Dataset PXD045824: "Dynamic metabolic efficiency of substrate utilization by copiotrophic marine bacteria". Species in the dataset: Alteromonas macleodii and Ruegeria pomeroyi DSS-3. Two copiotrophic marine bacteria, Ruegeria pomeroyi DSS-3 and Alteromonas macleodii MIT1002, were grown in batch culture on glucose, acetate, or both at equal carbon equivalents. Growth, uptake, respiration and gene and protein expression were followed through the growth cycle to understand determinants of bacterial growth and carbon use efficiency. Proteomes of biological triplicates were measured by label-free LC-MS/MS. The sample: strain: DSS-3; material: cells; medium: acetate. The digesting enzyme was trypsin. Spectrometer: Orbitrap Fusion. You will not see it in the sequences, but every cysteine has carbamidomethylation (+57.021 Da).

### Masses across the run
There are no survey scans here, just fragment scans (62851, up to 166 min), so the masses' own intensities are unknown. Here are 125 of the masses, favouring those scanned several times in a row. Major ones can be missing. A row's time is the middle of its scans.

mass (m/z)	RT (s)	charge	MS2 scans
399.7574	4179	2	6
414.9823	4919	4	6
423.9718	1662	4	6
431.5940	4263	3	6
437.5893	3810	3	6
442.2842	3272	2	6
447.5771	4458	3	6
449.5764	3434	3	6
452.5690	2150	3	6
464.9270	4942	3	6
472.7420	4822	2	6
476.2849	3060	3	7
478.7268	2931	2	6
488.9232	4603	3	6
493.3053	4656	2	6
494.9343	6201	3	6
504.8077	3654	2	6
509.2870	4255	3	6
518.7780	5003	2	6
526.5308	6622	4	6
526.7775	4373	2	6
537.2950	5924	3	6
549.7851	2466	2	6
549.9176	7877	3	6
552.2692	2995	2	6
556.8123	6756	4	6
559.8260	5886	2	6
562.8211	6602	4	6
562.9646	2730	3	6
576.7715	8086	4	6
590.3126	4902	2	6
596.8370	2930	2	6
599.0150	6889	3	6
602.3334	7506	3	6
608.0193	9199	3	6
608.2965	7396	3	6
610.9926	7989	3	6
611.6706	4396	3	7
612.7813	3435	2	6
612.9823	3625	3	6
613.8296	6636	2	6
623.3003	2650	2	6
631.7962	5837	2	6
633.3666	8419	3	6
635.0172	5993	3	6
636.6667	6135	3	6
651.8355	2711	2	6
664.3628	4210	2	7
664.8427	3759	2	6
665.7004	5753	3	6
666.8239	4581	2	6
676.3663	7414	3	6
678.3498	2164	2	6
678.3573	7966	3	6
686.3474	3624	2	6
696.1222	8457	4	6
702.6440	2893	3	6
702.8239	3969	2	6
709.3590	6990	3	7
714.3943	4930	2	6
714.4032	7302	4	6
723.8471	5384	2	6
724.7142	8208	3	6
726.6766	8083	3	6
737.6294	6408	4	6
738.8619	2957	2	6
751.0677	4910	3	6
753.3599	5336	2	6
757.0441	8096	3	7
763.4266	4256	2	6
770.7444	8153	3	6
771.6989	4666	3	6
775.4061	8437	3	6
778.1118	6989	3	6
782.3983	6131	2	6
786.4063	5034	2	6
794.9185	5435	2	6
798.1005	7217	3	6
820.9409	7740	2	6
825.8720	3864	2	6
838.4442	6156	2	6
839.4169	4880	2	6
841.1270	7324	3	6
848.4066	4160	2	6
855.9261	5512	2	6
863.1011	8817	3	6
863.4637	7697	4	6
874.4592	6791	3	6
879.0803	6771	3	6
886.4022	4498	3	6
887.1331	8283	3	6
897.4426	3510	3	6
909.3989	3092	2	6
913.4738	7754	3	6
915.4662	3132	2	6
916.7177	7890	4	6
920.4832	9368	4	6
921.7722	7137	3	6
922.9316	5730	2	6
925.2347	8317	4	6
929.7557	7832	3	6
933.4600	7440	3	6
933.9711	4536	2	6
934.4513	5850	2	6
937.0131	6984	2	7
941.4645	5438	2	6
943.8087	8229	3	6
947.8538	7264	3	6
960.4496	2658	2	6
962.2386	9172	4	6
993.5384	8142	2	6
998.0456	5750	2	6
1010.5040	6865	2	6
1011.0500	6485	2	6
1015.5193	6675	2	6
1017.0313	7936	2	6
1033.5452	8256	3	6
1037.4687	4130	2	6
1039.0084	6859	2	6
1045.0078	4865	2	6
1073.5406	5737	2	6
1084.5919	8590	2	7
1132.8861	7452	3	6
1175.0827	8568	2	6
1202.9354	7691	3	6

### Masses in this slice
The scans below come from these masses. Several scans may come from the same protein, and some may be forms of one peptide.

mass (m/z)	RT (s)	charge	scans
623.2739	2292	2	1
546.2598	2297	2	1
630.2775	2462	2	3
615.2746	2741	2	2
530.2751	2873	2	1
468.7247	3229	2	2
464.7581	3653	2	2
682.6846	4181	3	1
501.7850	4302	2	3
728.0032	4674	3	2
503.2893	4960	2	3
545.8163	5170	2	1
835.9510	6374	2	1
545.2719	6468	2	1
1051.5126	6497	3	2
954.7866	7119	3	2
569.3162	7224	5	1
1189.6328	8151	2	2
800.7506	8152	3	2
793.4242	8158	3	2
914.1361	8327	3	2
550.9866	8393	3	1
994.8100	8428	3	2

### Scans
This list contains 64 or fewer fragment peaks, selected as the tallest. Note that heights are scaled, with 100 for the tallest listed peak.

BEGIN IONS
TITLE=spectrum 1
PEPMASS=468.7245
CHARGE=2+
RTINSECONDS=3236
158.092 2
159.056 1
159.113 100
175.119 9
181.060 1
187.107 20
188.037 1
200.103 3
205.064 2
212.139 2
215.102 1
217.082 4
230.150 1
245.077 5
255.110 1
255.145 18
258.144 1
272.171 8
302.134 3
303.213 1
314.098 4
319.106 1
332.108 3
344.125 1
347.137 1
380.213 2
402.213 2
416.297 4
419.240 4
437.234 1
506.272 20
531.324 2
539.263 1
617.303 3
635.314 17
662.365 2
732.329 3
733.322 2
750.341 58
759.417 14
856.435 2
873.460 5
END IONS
Fragment annotation: y_1-NH3 = 158.092, a_2 = 159.113, y_1 = 175.119, b_2 = 187.107, int VD = 215.102, int ES = 217.082, int DE = 245.077, y_2-NH3 = 255.145, y_2 = 272.171, b_3 = 302.134, int DES-H2O = 314.098, int DES = 332.108, y_3-NH3 = 402.213, y_3 = 419.240, y_4 = 506.272, y_5-H2O = 617.303, y_5 = 635.314, y_6-H2O = 732.329, y_6 = 750.341
Interpretation: SVDESFPR
Confidence in the match: 99%
Protein: Exodeoxyribonuclease III (xth, Q5LQI1)
Likely also present: SVAAGM(+15.99)NPMDLKR, charge 3, m/z 469.24; its peaks: b_3 = 258.144, y_2 = 303.213, y_3 = 416.297, y_4 = 531.324, y_5 = 662.365, y_6 = 759.417, y_7 = 873.460

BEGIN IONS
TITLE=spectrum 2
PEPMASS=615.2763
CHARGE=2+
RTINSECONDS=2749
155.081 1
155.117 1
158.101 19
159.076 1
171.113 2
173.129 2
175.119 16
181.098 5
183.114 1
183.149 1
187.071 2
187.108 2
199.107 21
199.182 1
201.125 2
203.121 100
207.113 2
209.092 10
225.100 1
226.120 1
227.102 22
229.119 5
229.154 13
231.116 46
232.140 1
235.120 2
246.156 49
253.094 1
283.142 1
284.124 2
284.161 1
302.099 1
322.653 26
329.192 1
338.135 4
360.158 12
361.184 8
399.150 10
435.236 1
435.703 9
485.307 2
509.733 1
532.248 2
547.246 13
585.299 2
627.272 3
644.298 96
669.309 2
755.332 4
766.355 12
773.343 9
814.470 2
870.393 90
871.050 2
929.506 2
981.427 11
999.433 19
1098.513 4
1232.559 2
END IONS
Fragment annotation: int PG = 155.081, int GE-CO = 159.076, y_1 = 175.119, int GE = 187.071, int EP-CO = 199.107, int VE-CO = 201.125, a_2 = 203.121, int EP-H2O = 209.092, int EP = 227.102, int VE = 229.119, b_2 = 231.116, y_2 = 246.156, int EPG = 284.124, int GED = 302.099, y_6^2+ = 322.653, b_3 = 360.158, y_3 = 361.184, int PGED = 399.150, y_8^2+ = 435.703, y_5 = 547.246, y_6-NH3 = 627.272, y_6 = 644.298, y_7-H2O = 755.332, y_7 = 773.343, y_8 = 870.393, y_9-H2O = 981.427, y_9 = 999.433, y_10 = 1098.513
Interpretation: MVEPEPGEDAR
Confidence in the match: 99%
Protein: DNA mismatch repair protein MutL (mutL, Q5LN50)

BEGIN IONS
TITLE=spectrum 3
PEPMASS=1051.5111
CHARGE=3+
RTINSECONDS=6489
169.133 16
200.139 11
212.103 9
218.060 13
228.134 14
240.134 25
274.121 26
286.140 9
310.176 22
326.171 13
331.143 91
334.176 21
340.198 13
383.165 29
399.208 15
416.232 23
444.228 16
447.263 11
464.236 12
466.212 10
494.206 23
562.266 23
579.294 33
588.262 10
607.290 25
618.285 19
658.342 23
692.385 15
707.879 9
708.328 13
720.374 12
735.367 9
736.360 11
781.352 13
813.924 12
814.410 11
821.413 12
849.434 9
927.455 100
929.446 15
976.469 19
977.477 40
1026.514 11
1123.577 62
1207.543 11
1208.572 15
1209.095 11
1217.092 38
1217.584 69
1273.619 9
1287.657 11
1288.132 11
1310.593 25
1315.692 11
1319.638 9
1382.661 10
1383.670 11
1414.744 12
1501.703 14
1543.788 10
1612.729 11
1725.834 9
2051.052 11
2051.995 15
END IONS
Fragment annotation: int PN = 212.103, int CG = 218.060, b_2 = 274.121, y_2 = 310.176, int PVE = 326.171, b_3 = 331.143, int GLY = 334.176, int PGGK = 340.198, int PNGN = 383.165, a_4 = 416.232, b_4 = 444.228, int GLYL = 447.263, y_8^2+ = 464.236, int CGLY = 494.206, a_5 = 579.294, y_4 = 588.262, b_5 = 607.290, int PGGKYD = 618.285, a_6 = 692.385, b_6 = 720.374, y_8 = 927.455, y_18^2+ = 977.477, y_9 = 1026.514, y_10 = 1123.577, y_23-NH3^2+ = 1208.572, y_23^2+ = 1217.092, y_23^2+ 13C = 1217.584, y_24^2+ = 1273.619, y_13 = 1382.661, y_13 13C = 1383.670, y_15 = 1612.729, y_16 = 1725.834
Interpretation: LCGLYLPNGNPVELTESGDPVPGGKYDYK
Confidence in the match: 99%
Protein: Exodeoxyribonuclease III (xth, Q5LQI1)

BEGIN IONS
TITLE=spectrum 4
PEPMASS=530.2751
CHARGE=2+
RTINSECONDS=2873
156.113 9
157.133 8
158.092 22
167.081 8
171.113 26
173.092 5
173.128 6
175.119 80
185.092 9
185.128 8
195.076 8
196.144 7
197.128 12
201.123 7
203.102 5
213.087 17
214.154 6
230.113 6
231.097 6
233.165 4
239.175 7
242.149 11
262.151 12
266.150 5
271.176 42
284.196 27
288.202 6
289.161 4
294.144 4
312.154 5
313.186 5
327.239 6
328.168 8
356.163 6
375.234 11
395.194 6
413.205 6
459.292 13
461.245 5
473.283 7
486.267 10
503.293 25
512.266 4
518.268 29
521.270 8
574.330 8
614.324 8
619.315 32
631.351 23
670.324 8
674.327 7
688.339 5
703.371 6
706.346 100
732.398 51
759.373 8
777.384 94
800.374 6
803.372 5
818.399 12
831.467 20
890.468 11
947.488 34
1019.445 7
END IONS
Fragment annotation: y_1-NH3 = 158.092, y_1 = 175.119, a_2 = 214.154, b_2 = 242.149, y_2 = 289.161, y_4 = 473.283, precursor-H2O^2+ = 521.270, y_5 = 574.330, y_6 = 703.371, y_7 = 818.399
Interpretation: QLDETAINR
Confidence in the match: 99%
Protein: DNA mismatch repair protein MutL (mutL, Q5LN50)
Likely also present: RLESMGETDIPSKK, charge 3, m/z 530.94; its peaks: y_4 = 459.292, b_4 = 486.267, b_6 = 674.327, b_7 = 803.372, b_9 = 1019.445

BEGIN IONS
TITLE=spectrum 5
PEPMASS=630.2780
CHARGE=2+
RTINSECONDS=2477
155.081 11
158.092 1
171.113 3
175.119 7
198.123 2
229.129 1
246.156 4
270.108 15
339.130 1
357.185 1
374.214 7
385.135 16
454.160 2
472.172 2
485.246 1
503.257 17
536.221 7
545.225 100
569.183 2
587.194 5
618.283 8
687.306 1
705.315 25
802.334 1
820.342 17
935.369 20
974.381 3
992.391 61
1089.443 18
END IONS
Fragment annotation: int PG = 155.081, y_1-NH3 = 158.092, b_2 = 171.113, y_1 = 175.119, y_2-NH3 = 229.129, y_2 = 246.156, int PGD = 270.108, y_3-NH3 = 357.185, y_3 = 374.214, int PGDD = 385.135, y_4-H2O = 485.246, y_4 = 503.257, y_10-H2O^2+ = 536.221, y_10^2+ = 545.225, int PGDDSD = 587.194, y_5 = 618.283, y_6-H2O = 687.306, y_6 = 705.315, y_7-H2O = 802.334, y_7 = 820.342, y_8 = 935.369, y_9-H2O = 974.381, y_9 = 992.391, y_10 = 1089.443
Interpretation: GLPGDDSDEQAR
Confidence in the match: 99%
Protein: Exodeoxyribonuclease III (xth, Q5LQI1)

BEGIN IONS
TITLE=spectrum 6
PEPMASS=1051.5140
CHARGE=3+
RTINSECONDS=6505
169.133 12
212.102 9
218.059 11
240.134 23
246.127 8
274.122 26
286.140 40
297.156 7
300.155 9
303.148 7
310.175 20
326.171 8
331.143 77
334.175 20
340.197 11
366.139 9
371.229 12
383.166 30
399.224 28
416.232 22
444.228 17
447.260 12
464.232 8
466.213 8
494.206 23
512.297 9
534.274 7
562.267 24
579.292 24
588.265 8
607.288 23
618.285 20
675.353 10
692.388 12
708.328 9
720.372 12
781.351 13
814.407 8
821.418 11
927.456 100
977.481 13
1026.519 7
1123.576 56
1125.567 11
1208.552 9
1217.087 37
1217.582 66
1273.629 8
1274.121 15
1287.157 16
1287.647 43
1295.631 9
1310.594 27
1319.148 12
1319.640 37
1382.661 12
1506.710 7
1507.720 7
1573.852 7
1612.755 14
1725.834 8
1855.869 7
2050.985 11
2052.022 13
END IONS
Same precursor as scan 3 and at about the same time. The peaks in common include scan 3's y_9, y_10, y_13, y_15, y_16, y_18^2+, y_23^2+ and y_24^2+.
Fragment annotation: int PN = 212.102, int CG = 218.059, a_2 = 246.127, b_2 = 274.122, a_3 = 303.148, y_2 = 310.175, int PVE = 326.171, b_3 = 331.143, int GLY = 334.175, int PGGK = 340.197, int PNGN = 383.166, a_4 = 416.232, b_4 = 444.228, int GLYL = 447.260, y_8^2+ = 464.232, int CGLY = 494.206, a_5 = 579.292, y_4 = 588.265, b_5 = 607.288, int PGGKYD = 618.285, b_6 = 720.372, y_8 = 927.456, y_18^2+ = 977.481, y_9 = 1026.519, y_10 = 1123.576, y_23-NH3^2+ = 1208.552, y_23^2+ = 1217.087, y_23^2+ 13C = 1217.582, y_24^2+ = 1273.629, b_25-H2O^2+ = 1274.121, y_12 = 1295.631, y_13 = 1382.661, y_15 = 1612.755, y_16 = 1725.834, y_19 = 2050.985
Interpretation: LCGLYLPNGNPVELTESGDPVPGGKYDYK
Confidence in the match: 99%
Protein: Exodeoxyribonuclease III (xth, Q5LQI1)

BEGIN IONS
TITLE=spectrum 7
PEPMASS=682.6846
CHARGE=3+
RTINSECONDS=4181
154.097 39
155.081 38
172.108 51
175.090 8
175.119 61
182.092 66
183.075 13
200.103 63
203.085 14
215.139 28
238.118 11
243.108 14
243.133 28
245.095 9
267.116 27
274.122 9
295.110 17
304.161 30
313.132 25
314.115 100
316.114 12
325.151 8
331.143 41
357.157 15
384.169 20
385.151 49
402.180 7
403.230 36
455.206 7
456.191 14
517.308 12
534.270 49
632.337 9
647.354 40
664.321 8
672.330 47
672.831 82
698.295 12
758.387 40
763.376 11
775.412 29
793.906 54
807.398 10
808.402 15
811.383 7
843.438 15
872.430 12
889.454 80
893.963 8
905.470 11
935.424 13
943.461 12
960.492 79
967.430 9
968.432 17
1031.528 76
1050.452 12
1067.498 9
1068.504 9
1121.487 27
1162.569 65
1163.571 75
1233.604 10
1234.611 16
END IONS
Fragment annotation: y_1 = 175.119, y_16^2+ = 793.906, y_17^2+ = 843.438, b_18^2+ = 872.430, y_18^2+ = 893.963
Interpretation: ASTTVAGATLGAMRPEQTGAR
Confidence in the match: 90%
Protein: DNA mismatch repair protein MutL (mutL, Q5LN50)
Likely also present: QAMAANQLMVER, charge 2, m/z 681.33; its peaks: b_2 = 200.103, y_2 = 304.161, b_3 = 331.143, b_4 = 402.180, y_3 = 403.230, y_4 = 534.270, y_5 = 647.354, y_6 = 775.412, y_7 = 889.454, y_8 = 960.492, y_9 = 1031.528, y_10 = 1162.569, y_11 = 1233.604

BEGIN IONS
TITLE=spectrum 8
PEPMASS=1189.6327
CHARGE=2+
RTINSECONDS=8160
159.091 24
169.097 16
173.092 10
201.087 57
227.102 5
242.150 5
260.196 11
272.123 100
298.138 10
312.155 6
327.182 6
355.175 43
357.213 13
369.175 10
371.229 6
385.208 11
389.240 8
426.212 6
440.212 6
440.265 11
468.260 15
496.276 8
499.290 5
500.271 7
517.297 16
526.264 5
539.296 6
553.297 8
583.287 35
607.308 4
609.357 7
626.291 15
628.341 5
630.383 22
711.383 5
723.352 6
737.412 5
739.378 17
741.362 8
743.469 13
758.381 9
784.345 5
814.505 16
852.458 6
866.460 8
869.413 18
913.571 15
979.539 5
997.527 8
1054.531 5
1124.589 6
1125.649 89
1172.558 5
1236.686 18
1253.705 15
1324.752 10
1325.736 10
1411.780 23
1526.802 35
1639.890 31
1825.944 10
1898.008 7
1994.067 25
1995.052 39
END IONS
Fragment annotation: immonium W = 159.091, int PA = 169.097, a_2 = 173.092, b_2 = 201.087, int LQ = 242.150, y_2 = 260.196, b_3 = 272.123, int PDV = 312.155, int PAW = 355.175, a_4 = 357.213, y_3-H2O = 371.229, b_4 = 385.208, y_3 = 389.240, int QPDV = 440.212, int LPAW = 468.260, int PDVAL = 496.276, y_4-H2O = 499.290, y_4-NH3 = 500.271, y_4 = 517.297, b_6 = 553.297, int PAWLD = 583.287, int PDVALL = 609.357, y_5 = 630.383, a_7 = 711.383, b_7 = 739.378, y_6 = 743.469, y_7 = 814.505, b_8 = 852.458, y_8 = 913.571, y_18^2+ = 997.527, b_10 = 1054.531, y_10 = 1125.649, y_11-NH3 = 1236.686, y_11 = 1253.705, y_12 = 1324.752, y_13 = 1411.780, y_14 = 1526.802, y_15 = 1639.890, y_16 = 1825.944, y_18 = 1994.067
Interpretation: AEALPAWLDSAQPDVALLQEIK
Confidence in the match: 99%
Protein: Exodeoxyribonuclease III (xth, Q5LQI1)

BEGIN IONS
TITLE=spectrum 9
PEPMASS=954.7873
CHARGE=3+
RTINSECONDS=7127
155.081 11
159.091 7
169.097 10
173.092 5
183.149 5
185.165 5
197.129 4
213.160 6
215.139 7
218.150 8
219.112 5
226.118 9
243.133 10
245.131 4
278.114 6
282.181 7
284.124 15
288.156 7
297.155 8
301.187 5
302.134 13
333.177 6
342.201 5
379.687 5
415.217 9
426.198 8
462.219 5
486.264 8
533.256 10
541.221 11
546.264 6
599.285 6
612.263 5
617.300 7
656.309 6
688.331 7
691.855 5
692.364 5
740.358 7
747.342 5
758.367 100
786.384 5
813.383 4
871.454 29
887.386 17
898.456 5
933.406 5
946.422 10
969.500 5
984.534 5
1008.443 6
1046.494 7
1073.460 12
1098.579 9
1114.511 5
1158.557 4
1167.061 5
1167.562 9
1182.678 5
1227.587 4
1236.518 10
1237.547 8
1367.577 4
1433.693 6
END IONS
Fragment annotation: b_2-H2O = 155.081, int PA = 169.097, b_2 = 173.092, int EL-CO = 215.139, y_2 = 218.150, int PQ = 226.118, int EL = 243.133, int LM = 245.131, int YN = 278.114, int PAL = 282.181, b_3-H2O = 284.124, int PQA = 297.155, b_3 = 302.134, y_3 = 333.177, y_7^2+ = 379.687, b_4 = 415.217, int PQAE = 426.198, y_4 = 462.219, y_5 = 533.256, int PQAED = 541.221, b_5 = 546.264, b_6-H2O = 599.285, int PQAEDA = 612.263, b_6 = 617.300, b_7 = 688.331, y_7-H2O = 740.358, y_7 = 758.367, y_8 = 871.454, b_9 = 946.422, y_9 = 984.534, y_10 = 1098.579, b_11 = 1114.511, b_12 = 1227.587, y_13 = 1433.693
Interpretation: ATELMAAEEPALMAGDYNIIPQAEDAK
Confidence in the match: 99%
Protein: Exodeoxyribonuclease III (xth, Q5LQI1)

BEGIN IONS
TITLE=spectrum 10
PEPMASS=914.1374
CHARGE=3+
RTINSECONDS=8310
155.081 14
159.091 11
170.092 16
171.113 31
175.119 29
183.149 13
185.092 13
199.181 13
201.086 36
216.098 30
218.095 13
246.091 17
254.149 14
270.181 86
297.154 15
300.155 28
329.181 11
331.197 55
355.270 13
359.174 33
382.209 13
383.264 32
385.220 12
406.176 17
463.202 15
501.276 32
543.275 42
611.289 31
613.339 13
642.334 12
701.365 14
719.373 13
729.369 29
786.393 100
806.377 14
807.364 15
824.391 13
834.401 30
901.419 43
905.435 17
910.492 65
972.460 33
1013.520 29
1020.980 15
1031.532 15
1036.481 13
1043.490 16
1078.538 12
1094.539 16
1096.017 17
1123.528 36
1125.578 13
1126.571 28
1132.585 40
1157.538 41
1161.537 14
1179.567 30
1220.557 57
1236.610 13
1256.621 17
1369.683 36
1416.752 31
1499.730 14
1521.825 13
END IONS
Fragment annotation: nothing assigned
Interpretation: none found

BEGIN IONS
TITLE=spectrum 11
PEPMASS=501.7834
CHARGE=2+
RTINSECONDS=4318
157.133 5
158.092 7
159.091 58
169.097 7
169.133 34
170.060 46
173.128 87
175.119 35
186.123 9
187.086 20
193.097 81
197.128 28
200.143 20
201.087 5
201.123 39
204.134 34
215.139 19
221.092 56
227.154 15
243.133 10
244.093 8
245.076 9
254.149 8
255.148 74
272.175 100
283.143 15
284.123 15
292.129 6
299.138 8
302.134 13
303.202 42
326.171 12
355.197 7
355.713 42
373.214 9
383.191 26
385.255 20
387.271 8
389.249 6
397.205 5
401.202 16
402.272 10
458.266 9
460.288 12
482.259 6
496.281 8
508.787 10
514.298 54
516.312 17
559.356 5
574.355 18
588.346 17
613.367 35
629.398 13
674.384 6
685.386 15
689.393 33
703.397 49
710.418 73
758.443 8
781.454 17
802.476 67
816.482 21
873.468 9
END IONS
Fragment annotation: immonium W = 159.091, y_2-H2O = 186.123, y_2 = 204.134, a_2 = 272.175, int EAT-H2O = 284.123, int EAT = 302.134, y_3 = 303.202, int EATV = 401.202, y_4 = 402.272, y_6 = 574.355, y_7-H2O = 685.386, y_7 = 703.397, y_8 = 816.482
Interpretation: WIEATVVGK
Confidence in the match: 99%
Protein: Exodeoxyribonuclease III (xth, Q5LQI1)
Likely also present: GADELELVR, charge 2, m/z 501.27; its peaks: y_1 = 175.119, b_3 = 244.093, y_3 = 387.271, y_4 = 516.312, y_5 = 629.398, y_6 = 758.443, y_7 = 873.468

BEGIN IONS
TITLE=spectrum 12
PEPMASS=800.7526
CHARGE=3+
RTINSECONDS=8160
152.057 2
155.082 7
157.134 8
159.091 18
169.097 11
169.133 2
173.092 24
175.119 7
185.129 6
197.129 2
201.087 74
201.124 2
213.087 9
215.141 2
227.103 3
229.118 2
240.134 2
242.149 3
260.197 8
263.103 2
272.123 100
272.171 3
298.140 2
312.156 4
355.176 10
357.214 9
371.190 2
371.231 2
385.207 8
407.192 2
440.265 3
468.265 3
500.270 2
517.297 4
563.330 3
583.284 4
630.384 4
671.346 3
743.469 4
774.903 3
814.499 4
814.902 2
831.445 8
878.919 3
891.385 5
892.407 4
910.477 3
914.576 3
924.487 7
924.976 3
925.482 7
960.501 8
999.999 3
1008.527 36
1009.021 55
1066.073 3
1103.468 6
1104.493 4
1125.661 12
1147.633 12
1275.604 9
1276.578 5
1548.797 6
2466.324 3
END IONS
Against scan 8, the neutral mass is about 21.99 Da heavier. Shared peaks include that scan's b_3, b_4, y_2, y_4, y_5, y_6, y_7 and y_10. Moved by the same mass, divided by the ion's charge: scan 8's y_14 to 1548.797, y_18^2+ to 1008.527.
Fragment annotation: int AL-CO = 157.134, immonium W = 159.091, int PA = 169.097, a_2 = 173.092, int AL = 185.129, b_2 = 201.087, int PD = 213.087, int LQ = 242.149, y_2 = 260.197, b_3 = 272.123, int PDV = 312.156, int PAW = 355.176, a_4 = 357.214, y_3-H2O = 371.231, b_4 = 385.207, int LPAW = 468.265, y_4-NH3 = 500.270, y_4 = 517.297, y_10^2+ = 563.330, y_5 = 630.384, y_6 = 743.469, y_14^2+ = 774.903, y_7 = 814.499, y_15^2+ = 831.445, y_16^2+ = 924.487, y_18-NH3^2+ = 999.999, y_18^2+ = 1008.527, y_18^2+ 13C = 1009.021, y_10 = 1125.661, b_12 = 1275.604, y_14 = 1548.797
Interpretation: AEALPAWLDSAQPDVALLQEIK plus a sodium ion in place of a proton (+21.982 Da), site not determined
Confidence in the match: 90%
Protein: Exodeoxyribonuclease III (xth, Q5LQI1)

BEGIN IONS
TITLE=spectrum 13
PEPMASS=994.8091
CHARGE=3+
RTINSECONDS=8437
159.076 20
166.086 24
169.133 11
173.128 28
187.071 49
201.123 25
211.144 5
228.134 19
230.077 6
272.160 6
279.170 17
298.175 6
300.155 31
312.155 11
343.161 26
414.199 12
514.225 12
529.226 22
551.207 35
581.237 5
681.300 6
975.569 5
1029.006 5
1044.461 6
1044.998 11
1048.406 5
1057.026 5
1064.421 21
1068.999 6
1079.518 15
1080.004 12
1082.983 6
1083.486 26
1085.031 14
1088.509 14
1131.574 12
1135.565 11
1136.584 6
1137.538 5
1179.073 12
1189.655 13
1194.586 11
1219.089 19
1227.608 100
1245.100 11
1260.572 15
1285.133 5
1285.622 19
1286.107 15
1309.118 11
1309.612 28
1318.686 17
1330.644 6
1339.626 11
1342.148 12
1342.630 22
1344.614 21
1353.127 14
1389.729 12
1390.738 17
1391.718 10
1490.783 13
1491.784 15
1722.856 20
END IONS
Fragment annotation: nothing assigned
Interpretation: no peptide assigned

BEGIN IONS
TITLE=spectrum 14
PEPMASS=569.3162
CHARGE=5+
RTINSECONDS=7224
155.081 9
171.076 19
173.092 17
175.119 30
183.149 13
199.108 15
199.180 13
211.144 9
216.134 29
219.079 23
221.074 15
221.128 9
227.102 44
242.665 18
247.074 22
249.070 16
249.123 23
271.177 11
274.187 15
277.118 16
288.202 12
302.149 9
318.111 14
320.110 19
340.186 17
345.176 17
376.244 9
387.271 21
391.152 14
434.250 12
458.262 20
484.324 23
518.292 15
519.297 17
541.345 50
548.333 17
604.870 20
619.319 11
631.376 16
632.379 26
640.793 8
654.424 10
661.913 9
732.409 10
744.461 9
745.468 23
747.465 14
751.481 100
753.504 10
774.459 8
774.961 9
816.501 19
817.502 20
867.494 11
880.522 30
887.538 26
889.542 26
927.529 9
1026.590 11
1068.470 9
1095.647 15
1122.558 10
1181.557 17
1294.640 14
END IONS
Fragment annotation: nothing assigned
Interpretation: unassigned
Part of the spectrum fits: ATFENPGDHVLLPEIISKEPLGPLVR, charge 5, m/z 569.12; its peaks: b_2 = 173.092, y_1 = 175.119, y_2 = 274.187, y_3 = 387.271, y_4 = 484.324, y_5 = 541.345, y_7 = 751.481, y_8 = 880.522, b_10 = 1068.470, y_10 = 1095.647, b_11 = 1181.557, b_12 = 1294.640

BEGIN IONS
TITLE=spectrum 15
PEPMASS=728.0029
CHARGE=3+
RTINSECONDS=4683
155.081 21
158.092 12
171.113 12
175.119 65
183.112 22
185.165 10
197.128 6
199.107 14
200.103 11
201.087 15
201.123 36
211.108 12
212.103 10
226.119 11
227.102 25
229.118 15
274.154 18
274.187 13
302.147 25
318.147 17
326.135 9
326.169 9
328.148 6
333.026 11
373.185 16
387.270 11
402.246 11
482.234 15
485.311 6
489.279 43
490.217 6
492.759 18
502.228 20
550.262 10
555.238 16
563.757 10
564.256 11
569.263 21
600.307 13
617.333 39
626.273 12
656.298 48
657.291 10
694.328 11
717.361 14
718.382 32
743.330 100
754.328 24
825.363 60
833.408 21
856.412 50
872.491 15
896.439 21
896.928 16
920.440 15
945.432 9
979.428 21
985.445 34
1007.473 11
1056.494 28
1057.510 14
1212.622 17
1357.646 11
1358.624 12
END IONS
Fragment annotation: int PG = 155.081, y_1-NH3 = 158.092, y_1 = 175.119, int LS-H2O = 183.112, int QA = 200.103, int AE = 201.087, int LS = 201.123, int APG = 226.119, y_3-NH3 = 302.147, int APGF = 373.185, y_4 = 482.234, b_10^2+ = 490.217, int PGFAE = 502.228, b_5 = 555.238, b_11^2+ = 563.757, b_11^2+ 13C = 564.256, y_5 = 569.263, b_6 = 626.273, y_6 = 656.298, y_7 = 743.330, b_7 = 754.328, b_8 = 825.363, y_8 = 856.412, b_10 = 979.428, y_9 = 985.445, y_10 = 1056.494, y_13 = 1357.646
Interpretation: MASHQAQAPGFAELSSSYSGR
Confidence in the match: 99%
Protein: DNA mismatch repair protein MutL (mutL, Q5LN50)

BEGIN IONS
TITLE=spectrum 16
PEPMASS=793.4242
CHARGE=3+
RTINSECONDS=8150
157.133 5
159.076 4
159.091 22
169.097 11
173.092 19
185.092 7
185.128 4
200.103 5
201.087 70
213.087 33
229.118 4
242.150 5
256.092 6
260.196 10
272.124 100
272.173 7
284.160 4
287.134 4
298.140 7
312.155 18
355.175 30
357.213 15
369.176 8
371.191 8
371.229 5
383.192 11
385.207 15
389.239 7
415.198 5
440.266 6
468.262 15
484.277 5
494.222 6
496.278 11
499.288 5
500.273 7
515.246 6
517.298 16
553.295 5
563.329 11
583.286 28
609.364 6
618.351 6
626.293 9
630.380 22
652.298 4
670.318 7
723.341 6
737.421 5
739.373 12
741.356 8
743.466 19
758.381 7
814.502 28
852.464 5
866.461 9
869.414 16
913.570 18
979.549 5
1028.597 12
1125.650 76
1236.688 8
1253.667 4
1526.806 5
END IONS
Same neutral mass as scan 8, at another charge and at about the same time. Recurring here: scan 8's y_3, y_4, y_5, y_6, y_7, y_8, y_10 and y_14.
Fragment annotation: int AL-CO = 157.133, int SA = 159.076, immonium W = 159.091, int PA = 169.097, a_2 = 173.092, int PD-CO = 185.092, int AL = 185.128, int AQ = 200.103, b_2 = 201.087, int PD = 213.087, int LD = 229.118, int LQ = 242.150, y_2 = 260.196, b_3 = 272.124, int SAQ = 287.134, int PDV = 312.155, int PAW = 355.175, a_4 = 357.213, int LQE = 371.191, y_3-H2O = 371.229, int PDVA = 383.192, b_4 = 385.207, y_3 = 389.239, int WLD = 415.198, int LPAW = 468.262, int LLQE = 484.277, int PDVAL = 496.278, y_4-H2O = 499.288, y_4-NH3 = 500.273, y_4 = 517.298, b_6 = 553.295, y_10^2+ = 563.329, int PAWLD = 583.286, int PDVALL = 609.364, y_11-H2O^2+ = 618.351, y_5 = 630.380, int PAWLDS = 670.318, b_7 = 739.373, y_6 = 743.466, y_7 = 814.502, b_8 = 852.464, y_8 = 913.570, y_9 = 1028.597, y_10 = 1125.650, y_11-NH3 = 1236.688, y_14 = 1526.806
Interpretation: AEALPAWLDSAQPDVALLQEIK
Confidence in the match: 99%
Protein: Exodeoxyribonuclease III (xth, Q5LQI1)

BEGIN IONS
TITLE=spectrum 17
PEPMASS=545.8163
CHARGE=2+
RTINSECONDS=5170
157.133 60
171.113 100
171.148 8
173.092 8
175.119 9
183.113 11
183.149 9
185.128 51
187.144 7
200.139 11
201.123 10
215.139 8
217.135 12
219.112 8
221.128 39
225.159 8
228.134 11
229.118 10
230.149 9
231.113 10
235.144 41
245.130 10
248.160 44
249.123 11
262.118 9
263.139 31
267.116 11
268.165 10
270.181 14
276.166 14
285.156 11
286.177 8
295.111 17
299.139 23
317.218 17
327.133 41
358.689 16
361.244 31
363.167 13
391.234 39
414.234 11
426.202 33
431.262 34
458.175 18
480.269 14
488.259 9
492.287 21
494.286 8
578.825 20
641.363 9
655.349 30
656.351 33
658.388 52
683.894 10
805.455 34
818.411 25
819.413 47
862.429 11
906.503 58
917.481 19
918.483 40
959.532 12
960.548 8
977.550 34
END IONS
Fragment annotation: a_2 = 157.133, b_2 = 185.128, b_3-H2O = 268.165, int ING = 285.156, b_3 = 286.177, y_3 = 317.218, int TFN = 363.167, y_4-NH3 = 414.234, y_4 = 431.262, y_9-H2O^2+ = 480.269, y_6-NH3 = 641.363, y_6 = 658.388, y_7 = 805.455, y_8 = 906.503, y_9-H2O = 959.532
Interpretation: IATFNINGIK
Confidence in the match: 99%
Protein: Exodeoxyribonuclease III (xth, Q5LQI1)

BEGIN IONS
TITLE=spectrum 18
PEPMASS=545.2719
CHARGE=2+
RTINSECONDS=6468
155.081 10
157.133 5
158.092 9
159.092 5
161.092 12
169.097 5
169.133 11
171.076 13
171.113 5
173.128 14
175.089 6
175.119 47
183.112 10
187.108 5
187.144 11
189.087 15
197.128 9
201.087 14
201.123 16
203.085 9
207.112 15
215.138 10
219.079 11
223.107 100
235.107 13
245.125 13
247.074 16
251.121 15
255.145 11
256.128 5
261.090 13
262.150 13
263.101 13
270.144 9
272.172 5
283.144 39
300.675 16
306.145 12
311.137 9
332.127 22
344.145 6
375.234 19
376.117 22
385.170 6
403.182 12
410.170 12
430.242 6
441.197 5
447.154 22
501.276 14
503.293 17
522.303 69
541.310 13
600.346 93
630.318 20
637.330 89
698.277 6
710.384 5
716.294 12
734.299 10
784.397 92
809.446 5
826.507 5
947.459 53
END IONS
Fragment annotation: y_1-NH3 = 158.092, y_1 = 175.119, y_2-NH3 = 245.125, y_2 = 262.150, b_3 = 306.145, y_3 = 375.234, int FDF = 410.170, y_4 = 522.303, y_5 = 637.330, y_6 = 784.397, y_7 = 947.459
Interpretation: AAYFDFLSR
Confidence in the match: 99%
Protein: DNA mismatch repair protein MutL (mutL, Q5LN50)

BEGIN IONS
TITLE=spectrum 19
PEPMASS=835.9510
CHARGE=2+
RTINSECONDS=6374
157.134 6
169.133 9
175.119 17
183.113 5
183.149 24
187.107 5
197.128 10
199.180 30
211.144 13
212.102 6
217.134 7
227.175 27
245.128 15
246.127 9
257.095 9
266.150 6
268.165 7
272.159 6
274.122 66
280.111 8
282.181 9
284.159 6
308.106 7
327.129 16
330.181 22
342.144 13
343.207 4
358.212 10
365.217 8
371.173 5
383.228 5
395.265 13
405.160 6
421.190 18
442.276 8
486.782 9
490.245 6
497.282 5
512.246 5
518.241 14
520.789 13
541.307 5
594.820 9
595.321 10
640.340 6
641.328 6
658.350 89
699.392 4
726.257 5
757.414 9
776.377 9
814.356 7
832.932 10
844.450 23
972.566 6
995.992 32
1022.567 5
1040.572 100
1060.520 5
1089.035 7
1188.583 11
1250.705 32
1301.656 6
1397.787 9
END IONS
Fragment annotation: int PV-CO = 169.133, int PI-CO = 183.149, int VS = 187.107, int PV = 197.128, int PI = 211.144, int PN = 212.102, int FP-CO = 217.134, int FP = 245.128, a_2 = 246.127, int PVS-H2O = 266.150, y_3-NH3 = 272.159, b_2 = 274.122, int CF-CO = 280.111, int PVS = 284.159, int CF = 308.106, int FPI = 358.212, int PVSV = 383.228, int CFP = 405.160, b_3 = 421.190, a_4 = 490.245, int PNGTAA = 512.246, b_4 = 518.241, y_11^2+ = 520.789, y_7-H2O = 640.340, y_7-NH3 = 641.328, y_7 = 658.350, y_14^2+ = 699.392, y_8 = 757.414, y_9 = 844.450, y_11-H2O = 1022.567, y_11 = 1040.572, y_13 = 1250.705, y_14 = 1397.787
Interpretation: ICFPIPVSVPNGTAAK
Confidence in the match: 90%
Protein: Uncharacterized protein (SPO3014, Q5LP38)

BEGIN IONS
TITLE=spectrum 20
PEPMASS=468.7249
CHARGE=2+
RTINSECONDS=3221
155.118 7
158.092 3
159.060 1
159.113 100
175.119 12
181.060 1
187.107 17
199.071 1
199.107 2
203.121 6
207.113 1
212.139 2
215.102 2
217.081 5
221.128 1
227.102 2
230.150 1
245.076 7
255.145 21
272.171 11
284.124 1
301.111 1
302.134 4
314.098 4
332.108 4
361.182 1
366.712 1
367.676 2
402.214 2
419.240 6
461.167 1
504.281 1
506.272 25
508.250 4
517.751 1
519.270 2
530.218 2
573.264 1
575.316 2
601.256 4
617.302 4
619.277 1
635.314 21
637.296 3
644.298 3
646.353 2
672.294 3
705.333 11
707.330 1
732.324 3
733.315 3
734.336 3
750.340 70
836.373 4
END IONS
Same precursor as scan 1 and at about the same time. Recurring here: that scan's b_2, b_3, y_1, y_2, y_3, y_4, y_5 and y_6.
Fragment annotation: y_1-NH3 = 158.092, a_2 = 159.113, y_1 = 175.119, b_2 = 187.107, int ES-H2O = 199.071, int VD = 215.102, int ES = 217.081, int DE = 245.076, y_2-NH3 = 255.145, y_2 = 272.171, b_3-H2O = 284.124, b_3 = 302.134, int DES-H2O = 314.098, int DES = 332.108, y_3-NH3 = 402.214, y_3 = 419.240, y_4 = 506.272, y_5-H2O = 617.302, y_5 = 635.314, y_6-H2O = 732.324, y_6-NH3 = 733.315, y_6 = 750.340
Interpretation: SVDESFPR
Confidence in the match: 99%
Protein: Exodeoxyribonuclease III (xth, Q5LQI1)

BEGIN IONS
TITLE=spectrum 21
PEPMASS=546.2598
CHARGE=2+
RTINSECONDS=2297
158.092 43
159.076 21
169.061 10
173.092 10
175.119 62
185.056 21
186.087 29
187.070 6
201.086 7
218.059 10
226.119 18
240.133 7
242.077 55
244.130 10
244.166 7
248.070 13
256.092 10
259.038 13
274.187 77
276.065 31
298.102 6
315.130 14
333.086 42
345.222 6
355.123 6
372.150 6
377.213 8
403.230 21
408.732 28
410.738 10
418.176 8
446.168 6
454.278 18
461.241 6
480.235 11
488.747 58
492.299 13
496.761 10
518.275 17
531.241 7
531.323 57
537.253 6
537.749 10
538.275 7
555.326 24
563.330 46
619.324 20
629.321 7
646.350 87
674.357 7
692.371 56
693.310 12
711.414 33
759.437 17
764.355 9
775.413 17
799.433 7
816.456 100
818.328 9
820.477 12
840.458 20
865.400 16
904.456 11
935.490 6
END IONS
Fragment annotation: y_1-NH3 = 158.092, y_1 = 175.119, int CG = 218.059, int DK = 244.130, a_2 = 248.070, y_2 = 274.187, b_2 = 276.065, b_3 = 333.086, y_3 = 403.230, y_7^2+ = 408.732, a_4 = 418.176, b_4 = 446.168, y_8-NH3^2+ = 480.235, y_8^2+ = 488.747, y_4 = 531.323, precursor-H2O^2+ = 537.253, precursor-NH3^2+ = 537.749, y_5-NH3 = 629.321, y_5 = 646.350, y_6 = 759.437, y_7-NH3 = 799.433, y_7 = 816.456, b_7 = 818.328
Interpretation: DCGIDKEVR
Confidence in the match: 99%
Protein: Exodeoxyribonuclease III (xth, Q5LQI1)
Likely also present: NAEGVTPVM(+15.99)R, charge 2, m/z 545.27; its peaks: b_2 = 186.087, b_3 = 315.130, b_4 = 372.150, y_4 = 518.275, y_5 = 619.324, y_7 = 775.413, y_8 = 904.456

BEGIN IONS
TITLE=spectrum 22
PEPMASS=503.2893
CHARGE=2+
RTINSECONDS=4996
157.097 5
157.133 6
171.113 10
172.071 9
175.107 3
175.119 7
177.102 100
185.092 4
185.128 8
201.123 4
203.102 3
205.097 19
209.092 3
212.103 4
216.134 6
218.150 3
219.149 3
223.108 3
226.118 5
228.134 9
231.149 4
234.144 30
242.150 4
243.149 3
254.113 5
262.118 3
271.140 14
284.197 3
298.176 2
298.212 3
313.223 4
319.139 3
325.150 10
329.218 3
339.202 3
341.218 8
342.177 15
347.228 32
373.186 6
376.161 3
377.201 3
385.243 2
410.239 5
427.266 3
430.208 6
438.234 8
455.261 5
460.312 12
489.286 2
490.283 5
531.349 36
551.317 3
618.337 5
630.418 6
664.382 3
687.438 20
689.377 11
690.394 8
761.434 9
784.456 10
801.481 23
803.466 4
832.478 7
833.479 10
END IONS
Fragment annotation: int GV = 157.097, int AI-CO = 157.133, int VA = 171.113, int NG = 172.071, a_2 = 177.102, int AI = 185.128, int LS = 201.123, b_2 = 205.097, y_2-H2O = 216.134, int GVA = 228.134, y_2 = 234.144, int FN = 262.118, int NGV = 271.140, int VAI = 284.197, int AIL = 298.212, b_3 = 319.139, y_3-H2O = 329.218, int GVAI = 341.218, int NGVA = 342.177, y_3 = 347.228, b_4 = 376.161, int AILS = 385.243, y_4 = 460.312, y_5 = 531.349, y_6 = 630.418, y_7 = 687.438, y_8-NH3 = 784.456, y_8 = 801.481
Interpretation: GFNGVAILSK
Confidence in the match: 99%
Protein: Exodeoxyribonuclease III (xth, Q5LQI1)

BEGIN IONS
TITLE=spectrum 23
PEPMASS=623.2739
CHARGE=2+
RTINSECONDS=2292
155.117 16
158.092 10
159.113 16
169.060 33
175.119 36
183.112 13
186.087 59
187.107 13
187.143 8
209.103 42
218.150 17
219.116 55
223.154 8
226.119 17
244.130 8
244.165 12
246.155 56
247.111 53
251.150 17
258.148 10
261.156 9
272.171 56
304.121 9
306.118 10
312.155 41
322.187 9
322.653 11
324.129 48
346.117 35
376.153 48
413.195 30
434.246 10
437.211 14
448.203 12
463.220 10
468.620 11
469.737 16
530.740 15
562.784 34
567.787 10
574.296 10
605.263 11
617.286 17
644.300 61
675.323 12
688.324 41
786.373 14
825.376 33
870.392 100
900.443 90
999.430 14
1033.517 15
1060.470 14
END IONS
Relative to scan 2, this peptide measures about 16.00 Da heavier. Recurring here: that scan's y_1, y_2, y_6, y_6^2+, y_8 and y_9. Shifted by that mass: scan 2's b_2 to 247.111, b_3 to 376.153.
Fragment annotation: y_1-NH3 = 158.092, y_1 = 175.119, b_2-CH4SO = 183.112, a_2 = 219.116, y_2 = 246.155, b_2 = 247.111, b_3-CH4SO = 312.155, y_6^2+ = 322.653, b_3 = 376.153, y_6 = 644.300, y_8 = 870.392, y_9 = 999.430
Interpretation: M(+15.99)VEPEPGEDAR
Confidence in the match: 98%
Protein: DNA mismatch repair protein MutL (mutL, Q5LN50)
Likely also present: GQCPQNLDDAK, charge 2, m/z 623.28; its peaks: b_2 = 186.087, y_2 = 218.150, b_3 = 346.117, y_4 = 448.203, y_8 = 900.443, y_9 = 1060.470

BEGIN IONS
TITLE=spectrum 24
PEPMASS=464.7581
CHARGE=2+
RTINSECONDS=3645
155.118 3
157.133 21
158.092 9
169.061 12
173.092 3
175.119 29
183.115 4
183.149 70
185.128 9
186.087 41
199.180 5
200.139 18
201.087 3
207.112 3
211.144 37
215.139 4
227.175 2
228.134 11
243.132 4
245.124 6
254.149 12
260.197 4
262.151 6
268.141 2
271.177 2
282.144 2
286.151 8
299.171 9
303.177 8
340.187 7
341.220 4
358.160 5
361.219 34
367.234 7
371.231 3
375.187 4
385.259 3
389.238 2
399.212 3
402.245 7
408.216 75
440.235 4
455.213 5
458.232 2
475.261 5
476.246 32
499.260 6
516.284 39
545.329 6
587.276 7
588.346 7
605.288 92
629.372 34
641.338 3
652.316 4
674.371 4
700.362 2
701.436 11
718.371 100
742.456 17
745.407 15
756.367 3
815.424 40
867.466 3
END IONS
Fragment annotation: y_1-NH3 = 158.092, y_1 = 175.119, a_2 = 183.149, b_2 = 211.144, int LE-CO = 215.139, int LE = 243.132, y_2-NH3 = 245.124, y_2 = 262.151, int PLE = 340.187, int LED = 358.160, y_3 = 361.219, y_7-H2O^2+ = 399.212, y_7^2+ = 408.216, int PLED = 455.213, y_4-H2O = 458.232, y_4 = 476.246, y_5-H2O = 587.276, y_5 = 605.288, y_6-H2O = 700.362, y_6 = 718.371, y_7 = 815.424
Interpretation: LPLEDVSR
Confidence in the match: 99%
Protein: Exodeoxyribonuclease III (xth, Q5LQI1)
Likely also present: ANLLNVQR, charge 2, m/z 464.27; its peaks: b_2 = 186.087, b_3 = 299.171, y_2 = 303.177, y_3 = 402.245, y_4 = 516.284, y_5 = 629.372, y_6 = 742.456

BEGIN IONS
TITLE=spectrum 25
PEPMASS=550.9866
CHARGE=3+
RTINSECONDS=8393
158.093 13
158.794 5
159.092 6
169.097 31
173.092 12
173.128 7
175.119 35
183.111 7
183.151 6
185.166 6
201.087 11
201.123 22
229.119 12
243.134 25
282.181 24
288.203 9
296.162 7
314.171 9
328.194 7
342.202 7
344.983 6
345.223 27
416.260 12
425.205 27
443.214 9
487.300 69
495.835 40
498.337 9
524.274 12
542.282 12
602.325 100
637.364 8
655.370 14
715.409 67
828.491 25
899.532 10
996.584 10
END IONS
Fragment annotation: y_1-NH3 = 158.093, int PA = 169.097, a_2 = 173.092, y_1 = 175.119, b_2 = 201.087, int EV-CO = 201.123, int EV = 229.119, int LE = 243.134, int LPA = 282.181, y_2 = 288.203, b_3-H2O = 296.162, b_3 = 314.171, y_3-NH3 = 328.194, int LEV = 342.202, y_3 = 345.223, y_4 = 416.260, b_4-H2O = 425.205, b_4 = 443.214, y_5 = 487.300, b_5-H2O = 524.274, b_5 = 542.282, y_6 = 602.325, b_6 = 655.370, y_7 = 715.409, y_8 = 828.491, y_9 = 899.532, y_10 = 996.584
Interpretation: EALEVLPAILDAAGIR
Confidence in the match: 50%
Lower-ranked matches: EALEVLPALLDAAGIR (50%)
Leucine and isoleucine cannot be told apart here.
Protein: Hydrolase, putative (SPO3698, Q5LM66)

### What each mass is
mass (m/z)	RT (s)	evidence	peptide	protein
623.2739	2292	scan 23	M(+15.99)VEPEPGEDAR	mutL
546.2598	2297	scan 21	DCGIDKEVR	xth
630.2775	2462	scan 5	GLPGDDSDEQAR	xth
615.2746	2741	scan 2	MVEPEPGEDAR	mutL
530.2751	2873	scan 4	QLDETAINR	mutL
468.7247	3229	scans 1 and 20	SVDESFPR	xth
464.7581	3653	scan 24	LPLEDVSR	xth
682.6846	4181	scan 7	ASTTVAGATLGAMRPEQTGAR	mutL
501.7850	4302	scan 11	WIEATVVGK	xth
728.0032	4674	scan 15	MASHQAQAPGFAELSSSYSGR	mutL
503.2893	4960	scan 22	GFNGVAILSK	xth
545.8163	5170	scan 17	IATFNINGIK	xth
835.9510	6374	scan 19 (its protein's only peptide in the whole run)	ICFPIPVSVPNGTAAK	Uncharacterized protein (Q5LP38) (rests on one peptide)
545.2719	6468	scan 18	AAYFDFLSR	mutL
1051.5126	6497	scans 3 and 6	LCGLYLPNGNPVELTESGDPVPGGKYDYK	xth
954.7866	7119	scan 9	ATELMAAEEPALMAGDYNIIPQAEDAK	xth
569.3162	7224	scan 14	unassigned	-
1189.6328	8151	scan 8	AEALPAWLDSAQPDVALLQEIK	xth
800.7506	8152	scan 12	AEALPAWLDSAQPDVALLQEIK with a sodium ion in place of a proton (+21.982 Da); the site is not settled	xth
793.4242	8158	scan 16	AEALPAWLDSAQPDVALLQEIK	xth
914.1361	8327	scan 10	unassigned	-
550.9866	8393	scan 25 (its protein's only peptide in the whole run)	EALEVLPAILDAAGIR (I or L uncertain)	Hydrolase, putative (Q5LM66) (rests on one peptide)
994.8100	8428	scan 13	unassigned	-

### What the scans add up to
- Scans 1, 3, 5, 6, 8, 9, 11, 12, 16, 17, 20, 21, 22 and 24: 10 peptides of Exodeoxyribonuclease III (xth, Q5LQI1). These scans cover residues 3-12, 15-44, 61-99, 104-132, 143-169 and 243-251 of its 268 residues.
- Scans 2, 4, 7, 15, 18 and 23: 5 peptides of DNA mismatch repair protein MutL (mutL, Q5LN50). These scans cover residues 17-25, 289-297, 352-372 and 385-416 of its 621 residues.